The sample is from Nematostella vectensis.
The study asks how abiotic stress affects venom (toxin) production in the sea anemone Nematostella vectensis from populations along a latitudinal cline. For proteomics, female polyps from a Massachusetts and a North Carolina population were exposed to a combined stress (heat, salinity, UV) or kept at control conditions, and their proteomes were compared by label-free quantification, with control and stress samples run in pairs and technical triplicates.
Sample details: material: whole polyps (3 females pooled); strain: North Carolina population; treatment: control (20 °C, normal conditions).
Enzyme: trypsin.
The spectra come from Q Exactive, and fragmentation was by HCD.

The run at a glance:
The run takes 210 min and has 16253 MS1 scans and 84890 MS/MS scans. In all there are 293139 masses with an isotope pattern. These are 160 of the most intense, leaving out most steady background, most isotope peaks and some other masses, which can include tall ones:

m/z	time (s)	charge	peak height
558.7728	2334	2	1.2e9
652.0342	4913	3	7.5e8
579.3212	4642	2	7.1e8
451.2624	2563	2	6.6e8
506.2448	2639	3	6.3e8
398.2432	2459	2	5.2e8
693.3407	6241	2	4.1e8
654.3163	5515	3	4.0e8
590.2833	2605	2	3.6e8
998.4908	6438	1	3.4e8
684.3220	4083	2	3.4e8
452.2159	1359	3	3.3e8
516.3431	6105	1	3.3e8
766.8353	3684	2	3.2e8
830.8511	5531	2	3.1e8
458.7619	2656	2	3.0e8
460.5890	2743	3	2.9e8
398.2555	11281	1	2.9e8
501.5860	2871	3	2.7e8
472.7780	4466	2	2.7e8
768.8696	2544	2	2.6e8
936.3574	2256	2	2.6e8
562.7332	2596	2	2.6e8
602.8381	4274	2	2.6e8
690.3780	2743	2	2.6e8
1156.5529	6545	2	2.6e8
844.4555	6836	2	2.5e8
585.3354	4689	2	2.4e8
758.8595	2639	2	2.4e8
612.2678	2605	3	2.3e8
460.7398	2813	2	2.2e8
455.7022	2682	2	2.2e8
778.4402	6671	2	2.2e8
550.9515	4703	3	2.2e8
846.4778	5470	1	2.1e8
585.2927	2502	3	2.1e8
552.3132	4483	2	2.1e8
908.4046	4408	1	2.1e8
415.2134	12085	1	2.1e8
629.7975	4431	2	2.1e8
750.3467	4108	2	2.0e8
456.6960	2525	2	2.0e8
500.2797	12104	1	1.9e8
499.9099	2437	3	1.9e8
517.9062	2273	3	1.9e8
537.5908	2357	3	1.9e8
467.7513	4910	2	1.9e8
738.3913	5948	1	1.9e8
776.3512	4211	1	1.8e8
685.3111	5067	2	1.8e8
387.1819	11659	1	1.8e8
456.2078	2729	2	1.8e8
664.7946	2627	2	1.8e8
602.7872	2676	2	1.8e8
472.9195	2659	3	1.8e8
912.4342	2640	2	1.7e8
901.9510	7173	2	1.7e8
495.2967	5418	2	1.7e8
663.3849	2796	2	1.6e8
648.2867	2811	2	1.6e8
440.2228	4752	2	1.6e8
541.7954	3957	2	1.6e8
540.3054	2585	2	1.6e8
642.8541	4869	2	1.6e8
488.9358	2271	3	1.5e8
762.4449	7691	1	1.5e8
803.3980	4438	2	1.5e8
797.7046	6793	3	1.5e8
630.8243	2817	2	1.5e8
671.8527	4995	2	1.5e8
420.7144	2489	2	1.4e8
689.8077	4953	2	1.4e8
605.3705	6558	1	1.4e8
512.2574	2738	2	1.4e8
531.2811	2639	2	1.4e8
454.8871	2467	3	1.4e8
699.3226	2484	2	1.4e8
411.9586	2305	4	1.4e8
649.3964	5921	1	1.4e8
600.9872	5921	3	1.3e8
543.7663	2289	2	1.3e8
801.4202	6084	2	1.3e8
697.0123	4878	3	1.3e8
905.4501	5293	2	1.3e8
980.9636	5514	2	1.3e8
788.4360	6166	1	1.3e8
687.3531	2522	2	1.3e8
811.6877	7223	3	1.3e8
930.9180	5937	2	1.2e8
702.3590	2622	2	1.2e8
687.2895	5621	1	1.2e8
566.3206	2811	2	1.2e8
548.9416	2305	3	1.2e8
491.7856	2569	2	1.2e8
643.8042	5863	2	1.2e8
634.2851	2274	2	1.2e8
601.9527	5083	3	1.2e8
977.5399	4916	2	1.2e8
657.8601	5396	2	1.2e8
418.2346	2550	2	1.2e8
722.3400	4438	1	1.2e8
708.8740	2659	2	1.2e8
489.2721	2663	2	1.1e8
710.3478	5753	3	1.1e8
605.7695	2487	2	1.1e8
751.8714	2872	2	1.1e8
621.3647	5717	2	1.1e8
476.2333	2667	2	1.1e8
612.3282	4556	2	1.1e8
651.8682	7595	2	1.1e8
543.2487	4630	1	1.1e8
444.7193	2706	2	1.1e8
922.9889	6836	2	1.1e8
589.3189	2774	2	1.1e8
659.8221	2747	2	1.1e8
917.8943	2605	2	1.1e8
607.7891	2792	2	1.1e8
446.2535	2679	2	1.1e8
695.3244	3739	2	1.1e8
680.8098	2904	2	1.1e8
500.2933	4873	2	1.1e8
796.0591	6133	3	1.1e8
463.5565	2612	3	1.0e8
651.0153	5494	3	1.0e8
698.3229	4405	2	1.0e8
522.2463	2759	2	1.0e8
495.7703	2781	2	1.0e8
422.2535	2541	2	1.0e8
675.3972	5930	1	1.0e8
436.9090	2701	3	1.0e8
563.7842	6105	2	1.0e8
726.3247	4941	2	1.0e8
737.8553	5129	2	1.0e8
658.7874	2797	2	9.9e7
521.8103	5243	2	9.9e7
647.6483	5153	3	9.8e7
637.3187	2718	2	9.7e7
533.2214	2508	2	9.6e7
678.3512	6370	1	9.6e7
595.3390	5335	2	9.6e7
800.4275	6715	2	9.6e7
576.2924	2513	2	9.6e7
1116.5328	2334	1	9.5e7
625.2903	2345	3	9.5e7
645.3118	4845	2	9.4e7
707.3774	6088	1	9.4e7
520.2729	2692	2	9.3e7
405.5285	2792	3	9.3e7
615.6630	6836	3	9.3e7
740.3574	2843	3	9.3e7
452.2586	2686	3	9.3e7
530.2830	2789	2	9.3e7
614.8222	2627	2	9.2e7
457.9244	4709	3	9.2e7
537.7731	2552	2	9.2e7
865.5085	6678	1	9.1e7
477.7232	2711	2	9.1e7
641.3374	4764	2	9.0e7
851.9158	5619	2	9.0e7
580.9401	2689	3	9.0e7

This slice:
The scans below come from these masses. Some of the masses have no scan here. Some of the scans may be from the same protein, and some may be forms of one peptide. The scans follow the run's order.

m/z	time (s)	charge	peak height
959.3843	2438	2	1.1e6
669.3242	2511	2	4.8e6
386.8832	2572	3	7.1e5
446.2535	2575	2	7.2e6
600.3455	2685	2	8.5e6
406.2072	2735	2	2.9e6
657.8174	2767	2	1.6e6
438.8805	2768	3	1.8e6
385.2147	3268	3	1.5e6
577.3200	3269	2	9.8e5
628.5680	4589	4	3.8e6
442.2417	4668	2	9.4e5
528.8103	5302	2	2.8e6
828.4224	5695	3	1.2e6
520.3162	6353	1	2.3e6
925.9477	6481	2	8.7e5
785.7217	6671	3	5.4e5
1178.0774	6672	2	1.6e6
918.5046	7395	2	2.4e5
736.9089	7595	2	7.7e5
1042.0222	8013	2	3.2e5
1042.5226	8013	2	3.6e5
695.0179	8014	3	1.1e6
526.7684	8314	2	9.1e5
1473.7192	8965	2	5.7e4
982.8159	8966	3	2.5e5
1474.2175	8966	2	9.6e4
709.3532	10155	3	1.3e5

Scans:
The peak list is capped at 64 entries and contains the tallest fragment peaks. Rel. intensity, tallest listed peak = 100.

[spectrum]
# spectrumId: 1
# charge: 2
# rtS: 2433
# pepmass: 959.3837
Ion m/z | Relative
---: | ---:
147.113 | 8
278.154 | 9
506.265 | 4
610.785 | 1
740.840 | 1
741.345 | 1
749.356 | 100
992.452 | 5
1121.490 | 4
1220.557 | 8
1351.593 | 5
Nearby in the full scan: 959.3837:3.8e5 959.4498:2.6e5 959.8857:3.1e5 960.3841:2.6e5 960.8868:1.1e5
Top candidate: no peptide assigned

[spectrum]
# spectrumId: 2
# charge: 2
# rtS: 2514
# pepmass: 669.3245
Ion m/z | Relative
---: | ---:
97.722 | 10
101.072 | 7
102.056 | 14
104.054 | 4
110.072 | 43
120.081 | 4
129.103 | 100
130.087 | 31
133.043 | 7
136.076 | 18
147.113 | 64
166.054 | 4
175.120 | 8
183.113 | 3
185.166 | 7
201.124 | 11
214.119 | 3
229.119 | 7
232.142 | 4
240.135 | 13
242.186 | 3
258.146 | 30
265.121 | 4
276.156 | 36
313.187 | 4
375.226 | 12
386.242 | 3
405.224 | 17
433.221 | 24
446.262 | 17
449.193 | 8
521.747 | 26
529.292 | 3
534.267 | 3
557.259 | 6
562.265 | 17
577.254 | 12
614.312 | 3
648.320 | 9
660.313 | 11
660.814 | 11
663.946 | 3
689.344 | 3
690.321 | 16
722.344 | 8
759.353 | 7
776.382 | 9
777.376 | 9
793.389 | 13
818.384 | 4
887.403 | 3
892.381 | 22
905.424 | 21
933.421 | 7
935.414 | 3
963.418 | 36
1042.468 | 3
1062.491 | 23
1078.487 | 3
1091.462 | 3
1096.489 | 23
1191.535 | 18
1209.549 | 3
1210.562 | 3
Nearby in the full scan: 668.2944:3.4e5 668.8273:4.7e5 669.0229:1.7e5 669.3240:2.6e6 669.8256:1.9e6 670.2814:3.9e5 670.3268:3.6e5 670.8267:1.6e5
Top candidate: (-17.03)-QLAHEQSDAVEK, probability 99%
Annotation: {"129.10": "y1-H2O", "147.11": "y1", "110.07": "imm(H)", "276.16": "y2", "963.42": "b9", "130.09": "y1-NH3", "258.15": "y2-H2O", "521.75": "y9++", "433.22": "b4", "1062.49": "b10", "1096.49": "y10-NH3", "892.38": "b8", "905.42": "y8", "1191.54": "b11", "405.22": "a4", "562.27": "b5", "446.26": "y4", "690.32": "b6", "102.06": "imm(E)", "375.23": "y3", "660.81": "p-NH3++", "660.31": "p-H2O++", "201.12": "int(VE-CO)", "776.38": "y7", "648.32": "y6", "229.12": "int(VE)", "759.35": "b7-H2O", "101.07": "imm(Q)", "557.26": "y10++", "534.27": "a5", "887.40": "y8-H2O"}

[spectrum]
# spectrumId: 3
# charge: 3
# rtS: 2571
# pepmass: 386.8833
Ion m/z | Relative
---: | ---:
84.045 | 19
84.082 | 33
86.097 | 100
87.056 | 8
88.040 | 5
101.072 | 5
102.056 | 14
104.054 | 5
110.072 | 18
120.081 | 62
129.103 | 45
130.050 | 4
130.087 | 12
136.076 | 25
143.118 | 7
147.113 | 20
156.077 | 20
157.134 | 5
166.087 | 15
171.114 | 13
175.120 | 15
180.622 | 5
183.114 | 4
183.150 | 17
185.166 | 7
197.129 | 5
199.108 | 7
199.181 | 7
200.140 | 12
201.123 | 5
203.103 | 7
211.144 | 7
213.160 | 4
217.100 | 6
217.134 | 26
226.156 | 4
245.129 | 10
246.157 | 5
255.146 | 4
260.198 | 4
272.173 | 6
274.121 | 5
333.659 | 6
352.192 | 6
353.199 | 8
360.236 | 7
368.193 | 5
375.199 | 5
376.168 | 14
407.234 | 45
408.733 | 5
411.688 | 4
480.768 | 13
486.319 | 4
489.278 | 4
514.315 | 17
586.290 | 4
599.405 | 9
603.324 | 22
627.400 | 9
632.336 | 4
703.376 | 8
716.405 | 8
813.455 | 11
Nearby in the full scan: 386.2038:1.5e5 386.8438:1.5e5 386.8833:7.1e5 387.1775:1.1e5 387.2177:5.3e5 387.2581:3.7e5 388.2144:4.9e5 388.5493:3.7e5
Top candidate: TPFPINEGKR, probability 99%
Annotation: {"86.10": "imm(L/I)", "120.08": "imm(F)", "407.23": "y7++", "84.08": "imm(K-NH3)", "603.32": "y5", "84.05": "imm(E-H2O)", "175.12": "y1", "102.06": "imm(E)", "171.11": "a2", "480.77": "y8++", "813.46": "y7", "87.06": "imm(N)", "353.20": "y9+++", "716.41": "y6", "199.11": "b2", "360.24": "y3", "180.62": "y3++", "489.28": "y4", "586.29": "y5-NH3"}

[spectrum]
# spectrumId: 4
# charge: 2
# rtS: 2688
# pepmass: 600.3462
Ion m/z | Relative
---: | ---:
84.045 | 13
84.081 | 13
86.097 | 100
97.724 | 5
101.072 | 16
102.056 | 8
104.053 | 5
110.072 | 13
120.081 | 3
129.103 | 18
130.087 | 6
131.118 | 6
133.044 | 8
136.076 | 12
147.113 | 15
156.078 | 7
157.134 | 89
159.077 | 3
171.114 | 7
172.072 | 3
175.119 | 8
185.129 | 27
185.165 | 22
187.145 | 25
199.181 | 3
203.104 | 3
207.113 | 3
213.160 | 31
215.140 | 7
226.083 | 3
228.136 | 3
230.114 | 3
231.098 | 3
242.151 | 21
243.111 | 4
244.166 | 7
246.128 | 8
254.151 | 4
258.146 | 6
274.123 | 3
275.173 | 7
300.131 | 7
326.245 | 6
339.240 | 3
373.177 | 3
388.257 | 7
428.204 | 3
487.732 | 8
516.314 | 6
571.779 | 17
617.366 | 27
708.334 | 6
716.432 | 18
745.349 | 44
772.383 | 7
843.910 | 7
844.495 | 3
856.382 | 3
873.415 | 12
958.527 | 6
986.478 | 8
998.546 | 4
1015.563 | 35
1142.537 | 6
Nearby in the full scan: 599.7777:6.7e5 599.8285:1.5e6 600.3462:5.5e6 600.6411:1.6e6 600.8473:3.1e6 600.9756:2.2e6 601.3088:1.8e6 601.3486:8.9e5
Top candidate: AIGNQVTQLQK, probability 99%
Annotation: {"86.10": "imm(L/I)", "157.13": "a2", "1015.56": "y9", "185.13": "b2", "617.37": "y5", "242.15": "b3", "716.43": "y6", "129.10": "y1-H2O", "101.07": "imm(Q)", "147.11": "y1", "84.05": "imm(Q-NH3)", "84.08": "imm(K-NH3)", "388.26": "y3", "275.17": "y2", "171.11": "int(IG)", "300.13": "int(GNQ)", "130.09": "y1-NH3", "258.15": "y2-NH3", "516.31": "y4", "958.53": "y8", "998.55": "y9-NH3", "243.11": "int(NQ)", "230.11": "int(TQ)", "172.07": "int(GN)", "228.14": "int(QV)", "844.50": "y7"}

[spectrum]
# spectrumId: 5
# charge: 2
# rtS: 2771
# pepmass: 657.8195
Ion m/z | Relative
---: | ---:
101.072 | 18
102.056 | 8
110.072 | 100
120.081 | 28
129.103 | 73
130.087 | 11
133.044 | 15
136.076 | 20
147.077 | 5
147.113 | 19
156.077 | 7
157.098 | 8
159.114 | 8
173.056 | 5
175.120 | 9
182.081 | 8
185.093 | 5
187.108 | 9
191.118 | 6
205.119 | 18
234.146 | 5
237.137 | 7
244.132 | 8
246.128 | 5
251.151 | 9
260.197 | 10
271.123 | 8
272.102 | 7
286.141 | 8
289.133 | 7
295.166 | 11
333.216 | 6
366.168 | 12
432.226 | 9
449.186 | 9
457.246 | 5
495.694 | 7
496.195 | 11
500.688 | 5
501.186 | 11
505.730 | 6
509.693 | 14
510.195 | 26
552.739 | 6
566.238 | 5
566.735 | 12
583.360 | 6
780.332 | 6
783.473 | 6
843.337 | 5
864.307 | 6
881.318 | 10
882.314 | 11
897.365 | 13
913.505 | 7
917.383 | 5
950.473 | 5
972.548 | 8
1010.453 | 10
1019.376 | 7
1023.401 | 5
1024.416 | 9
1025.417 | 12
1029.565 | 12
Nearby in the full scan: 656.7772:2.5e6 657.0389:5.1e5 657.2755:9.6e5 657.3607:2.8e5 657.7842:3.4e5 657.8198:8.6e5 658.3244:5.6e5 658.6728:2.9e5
Top candidate: DGDDETVHLSVK, probability 90%
Annotation: {"110.07": "imm(H)", "129.10": "y1-H2O", "147.11": "y1", "130.09": "y1-NH3", "102.06": "imm(E)", "583.36": "y5", "783.47": "y7", "333.22": "y3", "173.06": "b2"}

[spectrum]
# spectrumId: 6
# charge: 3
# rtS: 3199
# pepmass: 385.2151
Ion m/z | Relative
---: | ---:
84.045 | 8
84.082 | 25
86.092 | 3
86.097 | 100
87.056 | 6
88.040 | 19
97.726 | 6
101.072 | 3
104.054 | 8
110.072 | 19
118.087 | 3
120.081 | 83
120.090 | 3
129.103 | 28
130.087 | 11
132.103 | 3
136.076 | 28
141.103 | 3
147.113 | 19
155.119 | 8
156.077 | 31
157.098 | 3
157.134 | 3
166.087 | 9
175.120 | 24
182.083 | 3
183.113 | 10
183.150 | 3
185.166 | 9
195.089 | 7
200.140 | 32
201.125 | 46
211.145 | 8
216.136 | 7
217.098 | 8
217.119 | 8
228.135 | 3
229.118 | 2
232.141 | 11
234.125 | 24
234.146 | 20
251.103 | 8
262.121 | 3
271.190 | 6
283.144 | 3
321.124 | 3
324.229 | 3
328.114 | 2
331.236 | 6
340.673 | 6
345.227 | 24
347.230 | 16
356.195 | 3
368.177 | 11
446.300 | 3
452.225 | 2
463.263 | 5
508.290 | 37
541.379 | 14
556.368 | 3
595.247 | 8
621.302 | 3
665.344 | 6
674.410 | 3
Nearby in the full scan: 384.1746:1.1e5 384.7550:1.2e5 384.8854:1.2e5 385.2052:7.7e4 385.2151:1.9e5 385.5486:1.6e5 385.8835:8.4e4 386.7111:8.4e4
Top candidate: DINHDLVLSK, probability 99%
Annotation: {"86.10": "imm(L/I)", "201.13": "a2", "129.10": "y1-H2O", "84.08": "imm(K-NH3)", "234.15": "y2", "110.07": "imm(H)", "88.04": "a1", "147.11": "y1", "347.23": "y3", "541.38": "y5-H2O", "130.09": "y1-NH3", "595.25": "b5", "217.12": "y2-NH3", "216.14": "y2-H2O", "271.19": "y5-H2O++", "87.06": "imm(N)", "463.26": "y8++", "674.41": "y6", "446.30": "y4", "229.12": "b2", "452.23": "b8-NH3++"}

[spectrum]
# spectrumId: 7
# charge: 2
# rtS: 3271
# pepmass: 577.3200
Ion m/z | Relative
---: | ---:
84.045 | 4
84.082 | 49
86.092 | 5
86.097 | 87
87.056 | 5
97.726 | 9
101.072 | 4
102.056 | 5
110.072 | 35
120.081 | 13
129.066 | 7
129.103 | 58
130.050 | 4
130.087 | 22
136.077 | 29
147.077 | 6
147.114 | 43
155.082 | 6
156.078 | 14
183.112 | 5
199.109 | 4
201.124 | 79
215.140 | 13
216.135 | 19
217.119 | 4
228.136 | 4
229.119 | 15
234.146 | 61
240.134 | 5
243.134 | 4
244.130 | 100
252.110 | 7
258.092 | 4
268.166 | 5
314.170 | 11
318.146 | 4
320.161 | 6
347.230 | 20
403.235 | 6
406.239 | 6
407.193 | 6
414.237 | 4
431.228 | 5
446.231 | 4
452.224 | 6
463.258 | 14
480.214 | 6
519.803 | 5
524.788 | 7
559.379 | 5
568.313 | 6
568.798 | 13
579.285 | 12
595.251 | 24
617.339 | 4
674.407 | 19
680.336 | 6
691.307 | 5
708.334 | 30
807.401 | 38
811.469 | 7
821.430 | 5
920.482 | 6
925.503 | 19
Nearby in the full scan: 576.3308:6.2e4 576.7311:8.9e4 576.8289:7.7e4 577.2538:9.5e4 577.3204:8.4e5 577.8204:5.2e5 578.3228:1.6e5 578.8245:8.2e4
The same neutral mass as scan 6, at another charge. Shared peaks include that scan's b2, b5, y1, y2, y3, y6 and y8++.
Top candidate: DINHDLVLSK, probability 99%
Annotation: {"86.10": "imm(L/I)", "201.12": "a2", "234.15": "y2", "129.10": "y1-H2O", "84.08": "imm(K-NH3)", "147.11": "y1", "807.40": "b7", "110.07": "imm(H)", "708.33": "b6", "595.25": "b5", "130.09": "y1-NH3", "347.23": "y3", "925.50": "y8", "216.14": "y2-H2O", "674.41": "y6", "229.12": "b2", "463.26": "y8++", "568.80": "p-NH3++", "252.11": "int(NH)", "811.47": "y7", "452.22": "b8-NH3++", "406.24": "y7++", "480.21": "b4", "920.48": "b8", "680.34": "a6", "568.31": "p-H2O++", "691.31": "b6-NH3", "559.38": "y5", "519.80": "y9++", "87.06": "imm(N)", "228.14": "int(IN)", "217.12": "y2-NH3"}

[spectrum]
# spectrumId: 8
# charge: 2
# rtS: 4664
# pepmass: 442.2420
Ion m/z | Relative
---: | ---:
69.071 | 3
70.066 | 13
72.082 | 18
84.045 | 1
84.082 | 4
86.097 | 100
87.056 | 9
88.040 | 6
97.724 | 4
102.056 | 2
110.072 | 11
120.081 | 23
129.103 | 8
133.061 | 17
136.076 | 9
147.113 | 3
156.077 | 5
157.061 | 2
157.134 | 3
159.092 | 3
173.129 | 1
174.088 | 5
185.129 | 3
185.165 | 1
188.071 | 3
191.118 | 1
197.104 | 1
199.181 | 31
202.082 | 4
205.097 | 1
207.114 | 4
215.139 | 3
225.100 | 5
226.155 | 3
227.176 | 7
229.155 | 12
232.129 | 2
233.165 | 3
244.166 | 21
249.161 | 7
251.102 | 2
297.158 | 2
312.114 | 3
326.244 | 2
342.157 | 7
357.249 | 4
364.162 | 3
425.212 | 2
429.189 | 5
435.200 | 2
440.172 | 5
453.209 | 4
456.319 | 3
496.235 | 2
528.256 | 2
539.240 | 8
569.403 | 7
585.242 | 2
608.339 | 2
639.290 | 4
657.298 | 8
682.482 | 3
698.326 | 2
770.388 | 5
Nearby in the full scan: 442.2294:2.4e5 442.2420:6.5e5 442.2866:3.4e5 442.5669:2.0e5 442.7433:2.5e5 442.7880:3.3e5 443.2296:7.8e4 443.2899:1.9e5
Top candidate: IIEVSHW, probability 95%
Annotation: {"86.10": "imm(L/I)", "199.18": "a2", "72.08": "imm(V)", "110.07": "imm(H)", "657.30": "y5", "227.18": "b2", "342.16": "y2", "429.19": "y3", "770.39": "y6", "225.10": "int(SH)", "639.29": "y5-H2O", "453.21": "int(EVSH)", "159.09": "imm(W)", "102.06": "imm(E)", "528.26": "y4", "205.10": "y1", "197.10": "int(SH-CO)", "84.05": "imm(E-H2O)"}

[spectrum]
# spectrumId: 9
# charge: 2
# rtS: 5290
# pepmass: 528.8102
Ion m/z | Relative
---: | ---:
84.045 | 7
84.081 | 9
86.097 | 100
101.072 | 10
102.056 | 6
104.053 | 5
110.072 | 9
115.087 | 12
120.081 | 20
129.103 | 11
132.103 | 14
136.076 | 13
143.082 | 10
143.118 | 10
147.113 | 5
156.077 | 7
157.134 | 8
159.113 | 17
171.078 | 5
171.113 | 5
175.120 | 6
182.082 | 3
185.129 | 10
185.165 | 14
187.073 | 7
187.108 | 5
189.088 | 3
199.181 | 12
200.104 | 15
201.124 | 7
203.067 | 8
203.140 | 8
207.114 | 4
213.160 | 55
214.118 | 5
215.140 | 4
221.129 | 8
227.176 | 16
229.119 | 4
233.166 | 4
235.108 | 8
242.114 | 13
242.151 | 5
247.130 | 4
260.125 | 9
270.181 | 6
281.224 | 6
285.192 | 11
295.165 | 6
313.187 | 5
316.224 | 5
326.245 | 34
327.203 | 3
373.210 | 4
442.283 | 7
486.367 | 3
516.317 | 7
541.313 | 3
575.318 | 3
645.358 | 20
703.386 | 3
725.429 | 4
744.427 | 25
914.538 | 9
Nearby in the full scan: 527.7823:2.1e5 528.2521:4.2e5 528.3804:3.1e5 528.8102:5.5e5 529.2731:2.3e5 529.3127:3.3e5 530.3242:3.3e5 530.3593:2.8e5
Top candidate: AAGLVEEVLR, probability 99%
Annotation: {"86.10": "imm(L/I)", "744.43": "y6", "645.36": "y5", "200.10": "b3", "115.09": "a2", "285.19": "a4", "143.08": "b2", "914.54": "y8", "516.32": "y4", "84.05": "imm(E-H2O)", "175.12": "y1", "270.18": "int(GLV)", "102.06": "imm(E)", "313.19": "b4", "242.15": "int(AGL)"}

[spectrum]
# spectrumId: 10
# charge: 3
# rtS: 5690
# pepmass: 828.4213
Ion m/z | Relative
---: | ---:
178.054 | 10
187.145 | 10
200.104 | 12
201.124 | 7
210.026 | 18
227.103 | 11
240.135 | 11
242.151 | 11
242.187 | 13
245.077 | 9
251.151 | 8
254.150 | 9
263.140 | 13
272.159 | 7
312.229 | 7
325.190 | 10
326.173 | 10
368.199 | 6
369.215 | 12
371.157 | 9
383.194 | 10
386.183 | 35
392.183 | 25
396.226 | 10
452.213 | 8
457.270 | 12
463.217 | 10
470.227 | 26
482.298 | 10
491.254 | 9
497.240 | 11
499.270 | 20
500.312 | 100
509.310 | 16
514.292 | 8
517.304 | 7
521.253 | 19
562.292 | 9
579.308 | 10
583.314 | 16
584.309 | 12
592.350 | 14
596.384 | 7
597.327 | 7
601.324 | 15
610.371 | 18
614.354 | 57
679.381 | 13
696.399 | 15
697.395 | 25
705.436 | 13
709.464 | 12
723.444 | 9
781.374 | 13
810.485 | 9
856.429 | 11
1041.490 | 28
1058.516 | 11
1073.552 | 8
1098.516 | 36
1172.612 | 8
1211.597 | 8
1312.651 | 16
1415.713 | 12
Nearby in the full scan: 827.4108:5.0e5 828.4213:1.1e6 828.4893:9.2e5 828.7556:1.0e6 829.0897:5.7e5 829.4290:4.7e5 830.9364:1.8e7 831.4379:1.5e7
Top candidate: LKPSSQSDNTITLGPYSDVDAFK, probability 90%
Annotation: {"1098.52": "y10", "1041.49": "y9", "470.23": "b9-H2O++", "521.25": "y9++", "1312.65": "y12", "242.19": "b2", "781.37": "y7", "369.22": "int(TLGP)", "1058.52": "b10", "463.22": "y4-NH3", "579.31": "y5", "562.29": "y5-NH3", "254.15": "int(TLG-H2O)", "1211.60": "y11", "272.16": "int(TLG)"}

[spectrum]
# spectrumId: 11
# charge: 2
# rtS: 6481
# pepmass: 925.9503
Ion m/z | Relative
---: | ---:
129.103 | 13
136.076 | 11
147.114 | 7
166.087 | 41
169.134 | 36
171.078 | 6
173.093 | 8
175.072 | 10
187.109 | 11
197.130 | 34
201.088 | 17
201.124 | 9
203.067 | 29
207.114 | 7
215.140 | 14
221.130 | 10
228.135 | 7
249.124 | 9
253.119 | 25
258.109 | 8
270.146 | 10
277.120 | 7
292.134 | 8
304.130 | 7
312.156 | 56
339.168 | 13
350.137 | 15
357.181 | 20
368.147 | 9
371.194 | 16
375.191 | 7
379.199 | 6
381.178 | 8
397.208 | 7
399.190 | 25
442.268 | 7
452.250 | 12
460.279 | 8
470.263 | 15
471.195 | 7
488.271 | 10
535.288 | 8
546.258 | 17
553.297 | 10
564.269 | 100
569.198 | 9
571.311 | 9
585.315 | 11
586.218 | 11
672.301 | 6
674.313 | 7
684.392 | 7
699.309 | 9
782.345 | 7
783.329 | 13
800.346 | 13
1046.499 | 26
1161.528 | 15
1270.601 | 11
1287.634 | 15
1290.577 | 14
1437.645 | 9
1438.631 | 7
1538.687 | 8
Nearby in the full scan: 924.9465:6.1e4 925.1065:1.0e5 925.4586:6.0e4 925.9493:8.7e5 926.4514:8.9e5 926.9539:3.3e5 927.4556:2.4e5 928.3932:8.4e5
Top candidate: VSTSITLDNGGNQPVDSF, probability 90%
Annotation: {"564.27": "y5", "312.16": "int(PVD)", "166.09": "y1", "253.12": "y2", "399.19": "int(PVDS)", "357.18": "b4-H2O", "546.26": "y5-H2O", "470.26": "b5-H2O", "350.14": "y3-H2O", "1287.63": "b13", "187.11": "b2", "1270.60": "b13-NH3", "488.27": "b5", "270.15": "b3-H2O", "368.15": "y3", "571.31": "b6-H2O", "460.28": "a5", "674.31": "y6-H2O", "684.39": "b7-H2O", "375.19": "b4"}

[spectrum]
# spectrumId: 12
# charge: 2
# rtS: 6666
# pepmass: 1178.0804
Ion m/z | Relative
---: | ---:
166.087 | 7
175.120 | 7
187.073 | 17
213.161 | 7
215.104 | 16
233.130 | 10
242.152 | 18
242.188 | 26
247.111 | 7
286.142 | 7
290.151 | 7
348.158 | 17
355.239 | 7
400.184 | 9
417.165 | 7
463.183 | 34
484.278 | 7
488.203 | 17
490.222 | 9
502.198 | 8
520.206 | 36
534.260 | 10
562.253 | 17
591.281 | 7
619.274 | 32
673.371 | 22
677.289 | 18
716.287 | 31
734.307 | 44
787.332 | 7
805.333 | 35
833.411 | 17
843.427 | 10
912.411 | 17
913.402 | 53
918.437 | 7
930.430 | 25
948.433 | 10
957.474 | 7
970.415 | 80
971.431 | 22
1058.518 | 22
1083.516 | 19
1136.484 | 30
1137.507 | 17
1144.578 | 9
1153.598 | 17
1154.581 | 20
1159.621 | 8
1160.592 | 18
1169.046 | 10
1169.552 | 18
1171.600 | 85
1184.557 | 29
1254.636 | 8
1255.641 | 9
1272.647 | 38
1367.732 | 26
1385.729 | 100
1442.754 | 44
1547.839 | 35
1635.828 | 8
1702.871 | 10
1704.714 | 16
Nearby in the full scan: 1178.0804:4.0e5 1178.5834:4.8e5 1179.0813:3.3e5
Against scan 10, this peptide measures about 128.10 Da lighter. The peaks in common include that scan's b2 and b10. Moved by the same mass: scan 10's y9 to 913.40 (y8 here), y10 to 970.42 (y9 here), y11 to 1083.52 (y10 here), y12 to 1184.56 (y11 here).
Top candidate: LKPSSQSDNTITLGPYSDVDAF, probability 90%
Annotation: {"1385.73": "b13", "1171.60": "b11", "970.42": "y9", "913.40": "y8", "1442.75": "b14", "1272.65": "b12", "463.18": "int(PYSD)", "1184.56": "y11", "1367.73": "b13-H2O", "242.19": "b2", "1058.52": "b10", "1154.58": "b11-NH3", "1083.52": "y10", "1169.55": "p-NH3++", "1153.60": "b11-H2O", "562.25": "int(PYSDV)", "348.16": "int(PYS)", "187.07": "int(DA)", "215.10": "int(DV)", "1702.87": "b16", "843.43": "b8", "1255.64": "b12-NH3", "400.18": "int(PSSQ)", "1254.64": "b12-H2O", "286.14": "int(VDA)", "417.17": "int(SDVD)", "166.09": "y1", "957.47": "b9"}

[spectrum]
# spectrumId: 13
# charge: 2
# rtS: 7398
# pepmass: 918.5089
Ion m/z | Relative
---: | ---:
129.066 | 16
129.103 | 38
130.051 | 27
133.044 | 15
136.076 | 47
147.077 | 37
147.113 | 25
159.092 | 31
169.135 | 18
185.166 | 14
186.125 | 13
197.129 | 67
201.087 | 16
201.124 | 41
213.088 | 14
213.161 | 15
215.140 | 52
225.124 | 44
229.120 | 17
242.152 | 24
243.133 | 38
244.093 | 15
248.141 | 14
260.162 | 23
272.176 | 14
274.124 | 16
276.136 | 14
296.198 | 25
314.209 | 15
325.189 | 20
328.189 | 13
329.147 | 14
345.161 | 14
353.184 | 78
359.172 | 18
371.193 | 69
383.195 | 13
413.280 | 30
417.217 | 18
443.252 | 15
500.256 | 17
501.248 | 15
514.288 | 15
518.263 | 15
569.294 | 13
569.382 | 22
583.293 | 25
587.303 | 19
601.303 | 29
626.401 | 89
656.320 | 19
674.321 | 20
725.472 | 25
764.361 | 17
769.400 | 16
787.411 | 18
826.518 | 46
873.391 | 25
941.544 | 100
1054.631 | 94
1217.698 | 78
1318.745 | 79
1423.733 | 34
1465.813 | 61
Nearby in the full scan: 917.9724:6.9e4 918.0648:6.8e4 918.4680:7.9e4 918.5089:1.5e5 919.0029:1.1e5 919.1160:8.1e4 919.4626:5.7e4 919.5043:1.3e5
Top candidate: ELQFTYLDTVGRPVVV, probability 98%
Annotation: {"941.54": "y9", "1054.63": "y10", "626.40": "y6", "1318.75": "y12", "353.18": "b3-H2O", "1217.70": "y11", "371.19": "b3", "197.13": "int(PV)", "1465.81": "y13", "215.14": "a2", "136.08": "imm(Y)", "826.52": "y8", "225.12": "b2-H2O", "201.12": "int(TV)", "243.13": "b2", "1423.73": "b12", "413.28": "y4", "601.30": "b5-H2O", "296.20": "int(PVV)", "725.47": "y7", "242.15": "int(LQ)", "569.38": "y5", "169.14": "int(PV-CO)", "764.36": "b6-H2O", "229.12": "int(LD)", "500.26": "b4-H2O", "518.26": "b4", "248.14": "int(QF-CO)", "276.14": "int(QF)"}

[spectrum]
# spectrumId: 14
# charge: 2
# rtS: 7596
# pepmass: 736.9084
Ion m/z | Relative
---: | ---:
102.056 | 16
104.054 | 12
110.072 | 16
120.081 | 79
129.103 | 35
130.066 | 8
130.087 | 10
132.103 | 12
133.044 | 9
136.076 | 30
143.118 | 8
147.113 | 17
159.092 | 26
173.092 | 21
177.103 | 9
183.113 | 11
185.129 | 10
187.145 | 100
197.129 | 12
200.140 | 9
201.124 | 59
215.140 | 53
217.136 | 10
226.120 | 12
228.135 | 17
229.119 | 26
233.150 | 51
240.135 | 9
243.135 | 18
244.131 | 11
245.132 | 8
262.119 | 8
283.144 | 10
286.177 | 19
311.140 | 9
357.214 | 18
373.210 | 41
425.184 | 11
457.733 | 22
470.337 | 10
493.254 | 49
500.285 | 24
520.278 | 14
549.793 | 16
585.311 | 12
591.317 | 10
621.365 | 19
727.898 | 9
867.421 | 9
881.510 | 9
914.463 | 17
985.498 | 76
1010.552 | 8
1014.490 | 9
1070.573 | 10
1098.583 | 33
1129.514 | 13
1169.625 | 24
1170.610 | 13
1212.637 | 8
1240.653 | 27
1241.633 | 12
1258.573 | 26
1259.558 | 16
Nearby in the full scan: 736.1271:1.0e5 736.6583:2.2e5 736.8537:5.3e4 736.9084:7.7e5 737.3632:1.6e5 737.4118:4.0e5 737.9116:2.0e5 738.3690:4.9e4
Top candidate: ERLSGEIEAIAATL, probability 90%
Annotation: {"985.50": "b9", "215.14": "y2-H2O", "233.15": "y2", "493.25": "b9++", "1098.58": "b10", "1240.65": "b12", "1169.63": "b11", "457.73": "b8++", "286.18": "y3-H2O", "357.21": "y4-H2O", "914.46": "b8", "549.79": "b10++", "102.06": "a1", "226.12": "int(AAT-H2O)", "585.31": "b11++", "132.10": "y1", "244.13": "int(AAT)", "727.90": "p-H2O++"}

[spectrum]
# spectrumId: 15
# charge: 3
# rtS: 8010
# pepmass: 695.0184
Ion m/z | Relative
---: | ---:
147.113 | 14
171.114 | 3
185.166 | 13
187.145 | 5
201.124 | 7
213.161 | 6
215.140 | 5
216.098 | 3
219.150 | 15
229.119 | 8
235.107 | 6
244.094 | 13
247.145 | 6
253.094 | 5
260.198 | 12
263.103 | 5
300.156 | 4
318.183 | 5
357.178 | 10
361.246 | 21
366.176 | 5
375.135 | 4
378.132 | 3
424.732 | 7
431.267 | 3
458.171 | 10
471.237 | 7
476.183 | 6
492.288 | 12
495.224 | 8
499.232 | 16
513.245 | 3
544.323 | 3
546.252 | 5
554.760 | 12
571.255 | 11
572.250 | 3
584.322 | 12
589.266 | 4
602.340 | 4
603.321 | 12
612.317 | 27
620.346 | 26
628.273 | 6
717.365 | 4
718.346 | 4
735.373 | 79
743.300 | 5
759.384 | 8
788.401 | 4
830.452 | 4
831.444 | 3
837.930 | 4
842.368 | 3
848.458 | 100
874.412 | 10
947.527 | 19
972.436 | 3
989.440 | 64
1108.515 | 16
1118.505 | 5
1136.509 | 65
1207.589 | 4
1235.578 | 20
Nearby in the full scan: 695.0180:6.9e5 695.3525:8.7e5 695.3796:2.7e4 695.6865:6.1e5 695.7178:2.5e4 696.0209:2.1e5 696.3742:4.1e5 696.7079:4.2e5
Top candidate: FVDHIFDDFVIDQMTLK, probability 99%
Annotation: {"848.46": "y7", "735.37": "y6", "1136.51": "b9", "989.44": "b8", "612.32": "b5", "620.35": "y5", "361.25": "y3", "1235.58": "b10", "947.53": "y8", "499.23": "b4", "1108.52": "a9", "219.15": "a2", "147.11": "y1", "244.09": "int(DQ)", "185.17": "int(VI-CO)", "492.29": "y4", "603.32": "y5-NH3", "584.32": "a5", "260.20": "y2", "357.18": "int(IDQ)", "874.41": "b7", "759.38": "b6", "229.12": "int(ID)", "495.22": "b8++", "471.24": "a4", "424.73": "y7++", "201.12": "int(ID-CO)", "476.18": "int(DQMT)", "247.15": "b2", "235.11": "int(FD-CO)", "213.16": "int(VI)", "253.09": "int(DH)", "215.14": "int(TL)", "366.18": "int(DHI)", "187.15": "int(TL-CO)", "263.10": "int(FD)", "1118.51": "b9-H2O", "375.14": "int(DQM)", "602.34": "y5-H2O", "1207.59": "a10", "718.35": "y6-NH3", "717.37": "y6-H2O", "830.45": "y7-H2O", "378.13": "int(FDD)", "216.10": "int(DQ-CO)", "513.25": "int(DHIF)"}

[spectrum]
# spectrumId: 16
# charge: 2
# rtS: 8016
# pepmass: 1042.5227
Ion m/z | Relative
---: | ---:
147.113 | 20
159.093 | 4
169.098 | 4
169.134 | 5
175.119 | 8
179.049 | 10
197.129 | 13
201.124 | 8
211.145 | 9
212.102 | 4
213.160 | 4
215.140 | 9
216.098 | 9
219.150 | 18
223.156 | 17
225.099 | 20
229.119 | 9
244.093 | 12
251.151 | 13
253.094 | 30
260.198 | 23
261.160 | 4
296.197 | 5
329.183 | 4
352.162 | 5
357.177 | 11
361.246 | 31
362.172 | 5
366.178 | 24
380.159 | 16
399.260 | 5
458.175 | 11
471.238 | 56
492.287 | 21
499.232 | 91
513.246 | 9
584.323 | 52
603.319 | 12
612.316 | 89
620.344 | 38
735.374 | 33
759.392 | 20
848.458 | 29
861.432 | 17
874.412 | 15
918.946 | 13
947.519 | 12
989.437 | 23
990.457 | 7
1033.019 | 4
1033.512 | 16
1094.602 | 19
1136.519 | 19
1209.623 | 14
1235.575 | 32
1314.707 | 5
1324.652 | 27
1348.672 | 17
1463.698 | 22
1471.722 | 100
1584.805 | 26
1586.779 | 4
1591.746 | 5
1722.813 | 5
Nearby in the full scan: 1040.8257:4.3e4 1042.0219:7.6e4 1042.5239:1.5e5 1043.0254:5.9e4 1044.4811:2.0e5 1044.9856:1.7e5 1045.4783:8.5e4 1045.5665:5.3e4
Top candidate: FVDHIFDDFVIDQMTLK isolated at M+1, probability 99%
Annotation: {"1471.72": "y12", "499.23": "b4", "612.32": "b5", "471.24": "a4", "584.32": "a5", "620.34": "y5", "735.37": "y6", "1235.58": "b10", "361.25": "y3", "253.09": "int(DH)", "848.46": "y7", "1324.65": "y11", "1584.81": "y13", "366.18": "int(DHI)", "260.20": "y2", "989.44": "b8", "1463.70": "b12", "492.29": "y4", "147.11": "y1", "759.39": "b6", "225.10": "int(DH-CO)", "1094.60": "y9", "1136.52": "b9", "219.15": "a2", "1348.67": "b11", "861.43": "y14++", "223.16": "int(HI-CO)", "1033.51": "p-NH3++", "874.41": "b7", "1209.62": "y10", "918.95": "y15++", "251.15": "int(HI)", "197.13": "int(TL-H2O)", "603.32": "y5-NH3", "244.09": "int(DQ)", "947.52": "y8", "357.18": "int(IDQ)", "215.14": "int(TL)", "513.25": "int(DHIF)", "229.12": "int(ID)", "216.10": "int(DQ-CO)", "201.12": "int(ID-CO)", "1591.75": "b13", "352.16": "int(VDH)", "362.17": "b3", "1033.02": "p-H2O++", "213.16": "int(VI)", "261.16": "int(IF)"}

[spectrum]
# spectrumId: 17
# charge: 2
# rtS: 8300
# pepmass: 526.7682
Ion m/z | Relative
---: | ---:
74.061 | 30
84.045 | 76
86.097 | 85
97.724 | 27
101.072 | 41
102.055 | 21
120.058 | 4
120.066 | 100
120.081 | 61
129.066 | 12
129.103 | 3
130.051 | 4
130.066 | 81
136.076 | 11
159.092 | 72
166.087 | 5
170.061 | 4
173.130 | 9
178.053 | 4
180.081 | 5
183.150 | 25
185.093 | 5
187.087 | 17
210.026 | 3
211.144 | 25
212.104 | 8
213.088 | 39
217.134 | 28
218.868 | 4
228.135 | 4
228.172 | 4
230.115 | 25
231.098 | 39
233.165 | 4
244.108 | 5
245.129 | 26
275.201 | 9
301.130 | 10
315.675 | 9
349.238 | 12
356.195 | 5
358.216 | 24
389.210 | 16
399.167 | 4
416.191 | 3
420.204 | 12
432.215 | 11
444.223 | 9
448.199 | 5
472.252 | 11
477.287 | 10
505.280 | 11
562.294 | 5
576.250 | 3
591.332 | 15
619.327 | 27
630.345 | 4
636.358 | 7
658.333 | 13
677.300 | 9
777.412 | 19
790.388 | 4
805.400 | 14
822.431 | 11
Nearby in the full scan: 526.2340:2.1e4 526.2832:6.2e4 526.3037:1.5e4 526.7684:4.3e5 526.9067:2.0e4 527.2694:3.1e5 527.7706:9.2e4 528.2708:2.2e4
Top candidate: FPLFGGWQT, probability 99%
Annotation: {"120.07": "y1", "86.10": "imm(L/I)", "84.05": "imm(Q-NH3)", "159.09": "imm(W)", "120.08": "imm(F)", "101.07": "imm(Q)", "231.10": "y2-NH3", "74.06": "imm(T)", "217.13": "a2", "619.33": "b6", "245.13": "b2", "230.12": "y2-H2O", "211.14": "int(PL)", "183.15": "int(PL-CO)", "358.22": "b3", "102.06": "y1-H2O", "777.41": "a7", "591.33": "a6", "805.40": "b7", "658.33": "int(PLFGGW)", "505.28": "b4", "301.13": "int(GGW)", "477.29": "a4", "677.30": "y6-H2O", "448.20": "int(FGGW)", "244.11": "int(GW)", "562.29": "b5", "790.39": "y7-H2O", "416.19": "y3-H2O"}

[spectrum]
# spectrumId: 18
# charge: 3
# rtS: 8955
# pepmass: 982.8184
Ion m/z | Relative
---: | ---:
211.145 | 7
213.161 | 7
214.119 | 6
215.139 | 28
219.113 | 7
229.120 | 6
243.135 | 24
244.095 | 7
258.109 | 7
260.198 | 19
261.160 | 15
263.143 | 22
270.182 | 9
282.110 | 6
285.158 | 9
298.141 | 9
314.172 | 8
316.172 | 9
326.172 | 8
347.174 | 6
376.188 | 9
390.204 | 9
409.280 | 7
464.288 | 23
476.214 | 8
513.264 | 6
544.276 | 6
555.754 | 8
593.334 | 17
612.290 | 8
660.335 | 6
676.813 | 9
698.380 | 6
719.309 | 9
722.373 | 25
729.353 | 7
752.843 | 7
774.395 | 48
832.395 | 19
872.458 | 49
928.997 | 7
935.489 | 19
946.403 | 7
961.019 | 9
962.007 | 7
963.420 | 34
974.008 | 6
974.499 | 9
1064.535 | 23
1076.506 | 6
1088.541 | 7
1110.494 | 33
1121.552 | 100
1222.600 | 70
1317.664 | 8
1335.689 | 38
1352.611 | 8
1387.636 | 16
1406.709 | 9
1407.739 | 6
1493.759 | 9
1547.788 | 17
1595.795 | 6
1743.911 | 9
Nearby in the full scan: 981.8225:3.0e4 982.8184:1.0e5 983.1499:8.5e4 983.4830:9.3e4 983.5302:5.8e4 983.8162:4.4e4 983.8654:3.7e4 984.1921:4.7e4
Top candidate: FAQENELMFLETSALTGENVEEGFLK, probability 99%
Annotation: {"1121.55": "y10", "1222.60": "y11", "1335.69": "y12", "963.42": "b8", "1110.49": "b9", "215.14": "int(LT)", "722.37": "y6", "243.14": "int(EL)", "464.29": "y4", "1064.54": "y9", "260.20": "y2", "935.49": "y8", "832.40": "b7", "593.33": "y5", "261.16": "int(FL)", "1406.71": "y13", "719.31": "b6", "390.20": "int(FLE)", "1493.76": "y14", "1352.61": "b11", "476.21": "b4", "1317.66": "y12-H2O", "946.40": "b8-NH3", "219.11": "b2", "244.10": "int(EN)", "258.11": "int(QE)", "347.17": "b3", "229.12": "int(VE)", "214.12": "int(NV)"}

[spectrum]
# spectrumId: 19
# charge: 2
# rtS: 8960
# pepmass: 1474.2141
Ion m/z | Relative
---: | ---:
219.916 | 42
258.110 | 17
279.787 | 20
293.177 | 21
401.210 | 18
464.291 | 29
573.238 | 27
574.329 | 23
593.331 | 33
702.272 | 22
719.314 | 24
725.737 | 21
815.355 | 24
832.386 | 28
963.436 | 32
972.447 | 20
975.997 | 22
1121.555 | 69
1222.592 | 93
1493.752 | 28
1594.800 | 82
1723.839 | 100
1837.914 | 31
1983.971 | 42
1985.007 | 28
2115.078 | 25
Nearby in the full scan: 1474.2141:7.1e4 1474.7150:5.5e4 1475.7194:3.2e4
Top candidate: FAQENELMFLETSALTGENVEEGFLK isolated at M+1, probability 90%
Annotation: {"1723.84": "y16", "1222.59": "y11", "1594.80": "y15", "1121.56": "y10", "1983.97": "y18", "593.33": "y5", "963.44": "b8", "464.29": "y4", "1493.75": "y14", "832.39": "b7", "573.24": "b5-NH3", "719.31": "b6", "815.36": "b7-NH3", "702.27": "b6-NH3", "258.11": "int(QE)"}

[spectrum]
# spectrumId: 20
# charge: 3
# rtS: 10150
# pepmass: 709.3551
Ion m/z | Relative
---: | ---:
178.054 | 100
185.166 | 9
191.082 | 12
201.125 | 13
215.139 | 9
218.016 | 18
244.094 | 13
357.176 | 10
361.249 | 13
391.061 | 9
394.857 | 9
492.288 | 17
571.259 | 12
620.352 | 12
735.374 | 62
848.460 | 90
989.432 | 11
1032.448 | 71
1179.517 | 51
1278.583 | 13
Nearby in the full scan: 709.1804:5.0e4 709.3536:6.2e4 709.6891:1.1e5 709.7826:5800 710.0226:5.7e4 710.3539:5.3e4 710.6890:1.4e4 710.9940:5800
Compared with scan 15, the neutral mass is about 43.01 Da heavier. Shared peaks include scan 15's y3, y4, y5, y6 and y7. Shifted by that mass: scan 15's b8 to 1032.45, b9 to 1179.52, b10 to 1278.58.
Top candidate: (+43.01)-FVDHIFDDFVIDQMTLK, probability 60%; else none of these, probability 40%
Annotation: {"848.46": "y7", "1032.45": "b8", "735.37": "y6", "1179.52": "b9", "492.29": "y4", "361.25": "y3", "1278.58": "b10", "244.09": "int(DQ)", "620.35": "y5", "191.08": "b1", "357.18": "int(IDQ)", "215.14": "int(TL)"}

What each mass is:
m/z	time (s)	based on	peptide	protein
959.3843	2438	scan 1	not assigned	-
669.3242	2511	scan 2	(-17.03)-QLAHEQSDAVEK	Dolichyl-diphosphooligosaccharide--protein glycosyltransferase subunit 1 (A7RVR9)
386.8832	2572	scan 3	TPFPINEGKR	Dolichyl-diphosphooligosaccharide--protein glycosyltransferase subunit 1 (A7RVR9)
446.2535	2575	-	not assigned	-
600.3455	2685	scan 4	AIGNQVTQLQK	Dolichyl-diphosphooligosaccharide--protein glycosyltransferase subunit 1 (A7RVR9)
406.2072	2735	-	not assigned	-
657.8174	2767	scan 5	DGDDETVHLSVK	Dolichyl-diphosphooligosaccharide--protein glycosyltransferase subunit 1 (A7RVR9)
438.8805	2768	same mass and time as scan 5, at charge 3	DGDDETVHLSVK	Dolichyl-diphosphooligosaccharide--protein glycosyltransferase subunit 1 (A7RVR9)
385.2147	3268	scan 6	DINHDLVLSK	Dolichyl-diphosphooligosaccharide--protein glycosyltransferase subunit 1 (A7RVR9)
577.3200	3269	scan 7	DINHDLVLSK	Dolichyl-diphosphooligosaccharide--protein glycosyltransferase subunit 1 (A7RVR9)
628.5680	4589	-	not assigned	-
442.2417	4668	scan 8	IIEVSHW	Dolichyl-diphosphooligosaccharide--protein glycosyltransferase subunit 1 (A7RVR9)
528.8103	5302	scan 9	AAGLVEEVLR	Dolichyl-diphosphooligosaccharide--protein glycosyltransferase subunit 1 (A7RVR9)
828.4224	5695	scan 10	LKPSSQSDNTITLGPYSDVDAFK	Dolichyl-diphosphooligosaccharide--protein glycosyltransferase subunit 1 (A7RVR9)
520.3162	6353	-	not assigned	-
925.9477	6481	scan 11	VSTSITLDNGGNQPVDSF	Dolichyl-diphosphooligosaccharide--protein glycosyltransferase subunit 1 (A7RVR9)
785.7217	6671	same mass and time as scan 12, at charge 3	LKPSSQSDNTITLGPYSDVDAF	Dolichyl-diphosphooligosaccharide--protein glycosyltransferase subunit 1 (A7RVR9)
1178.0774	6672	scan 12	LKPSSQSDNTITLGPYSDVDAF	Dolichyl-diphosphooligosaccharide--protein glycosyltransferase subunit 1 (A7RVR9)
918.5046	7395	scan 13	ELQFTYLDTVGRPVVV	Dolichyl-diphosphooligosaccharide--protein glycosyltransferase subunit 1 (A7RVR9)
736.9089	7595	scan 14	ERLSGEIEAIAATL	Dolichyl-diphosphooligosaccharide--protein glycosyltransferase subunit 1 (A7RVR9)
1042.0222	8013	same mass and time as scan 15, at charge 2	FVDHIFDDFVIDQMTLK	Dolichyl-diphosphooligosaccharide--protein glycosyltransferase subunit 1 (A7RVR9)
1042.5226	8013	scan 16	FVDHIFDDFVIDQMTLK isolated at M+1	Dolichyl-diphosphooligosaccharide--protein glycosyltransferase subunit 1 (A7RVR9)
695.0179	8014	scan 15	FVDHIFDDFVIDQMTLK	Dolichyl-diphosphooligosaccharide--protein glycosyltransferase subunit 1 (A7RVR9)
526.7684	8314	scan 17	FPLFGGWQT	Dolichyl-diphosphooligosaccharide--protein glycosyltransferase subunit 1 (A7RVR9)
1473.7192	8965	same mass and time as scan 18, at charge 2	FAQENELMFLETSALTGENVEEGFLK	small monomeric GTPase (A7RZT6)
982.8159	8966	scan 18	FAQENELMFLETSALTGENVEEGFLK	small monomeric GTPase (A7RZT6)
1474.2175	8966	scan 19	FAQENELMFLETSALTGENVEEGFLK isolated at M+1	small monomeric GTPase (A7RZT6)
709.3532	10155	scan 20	(+43.01)-FVDHIFDDFVIDQMTLK (uncertain)	Dolichyl-diphosphooligosaccharide--protein glycosyltransferase subunit 1 (A7RVR9), if the peptide is right

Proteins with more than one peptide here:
- Scans 2, 3, 4, 5, 6, 7, 8, 9, 10, 11, 12, 13, 14, 15, 16 and 17: 14 peptides of Dolichyl-diphosphooligosaccharide--protein glycosyltransferase subunit 1 (NEMVEDRAFT_v1g241029, A7RVR9). These scans cover residues 25-34, 48-65, 86-97, 185-207, 230-236, 315-323, 350-366, 380-405, 470-479, 520-542 and 589-602 of its 602 residues. Scan 20 may belong here too.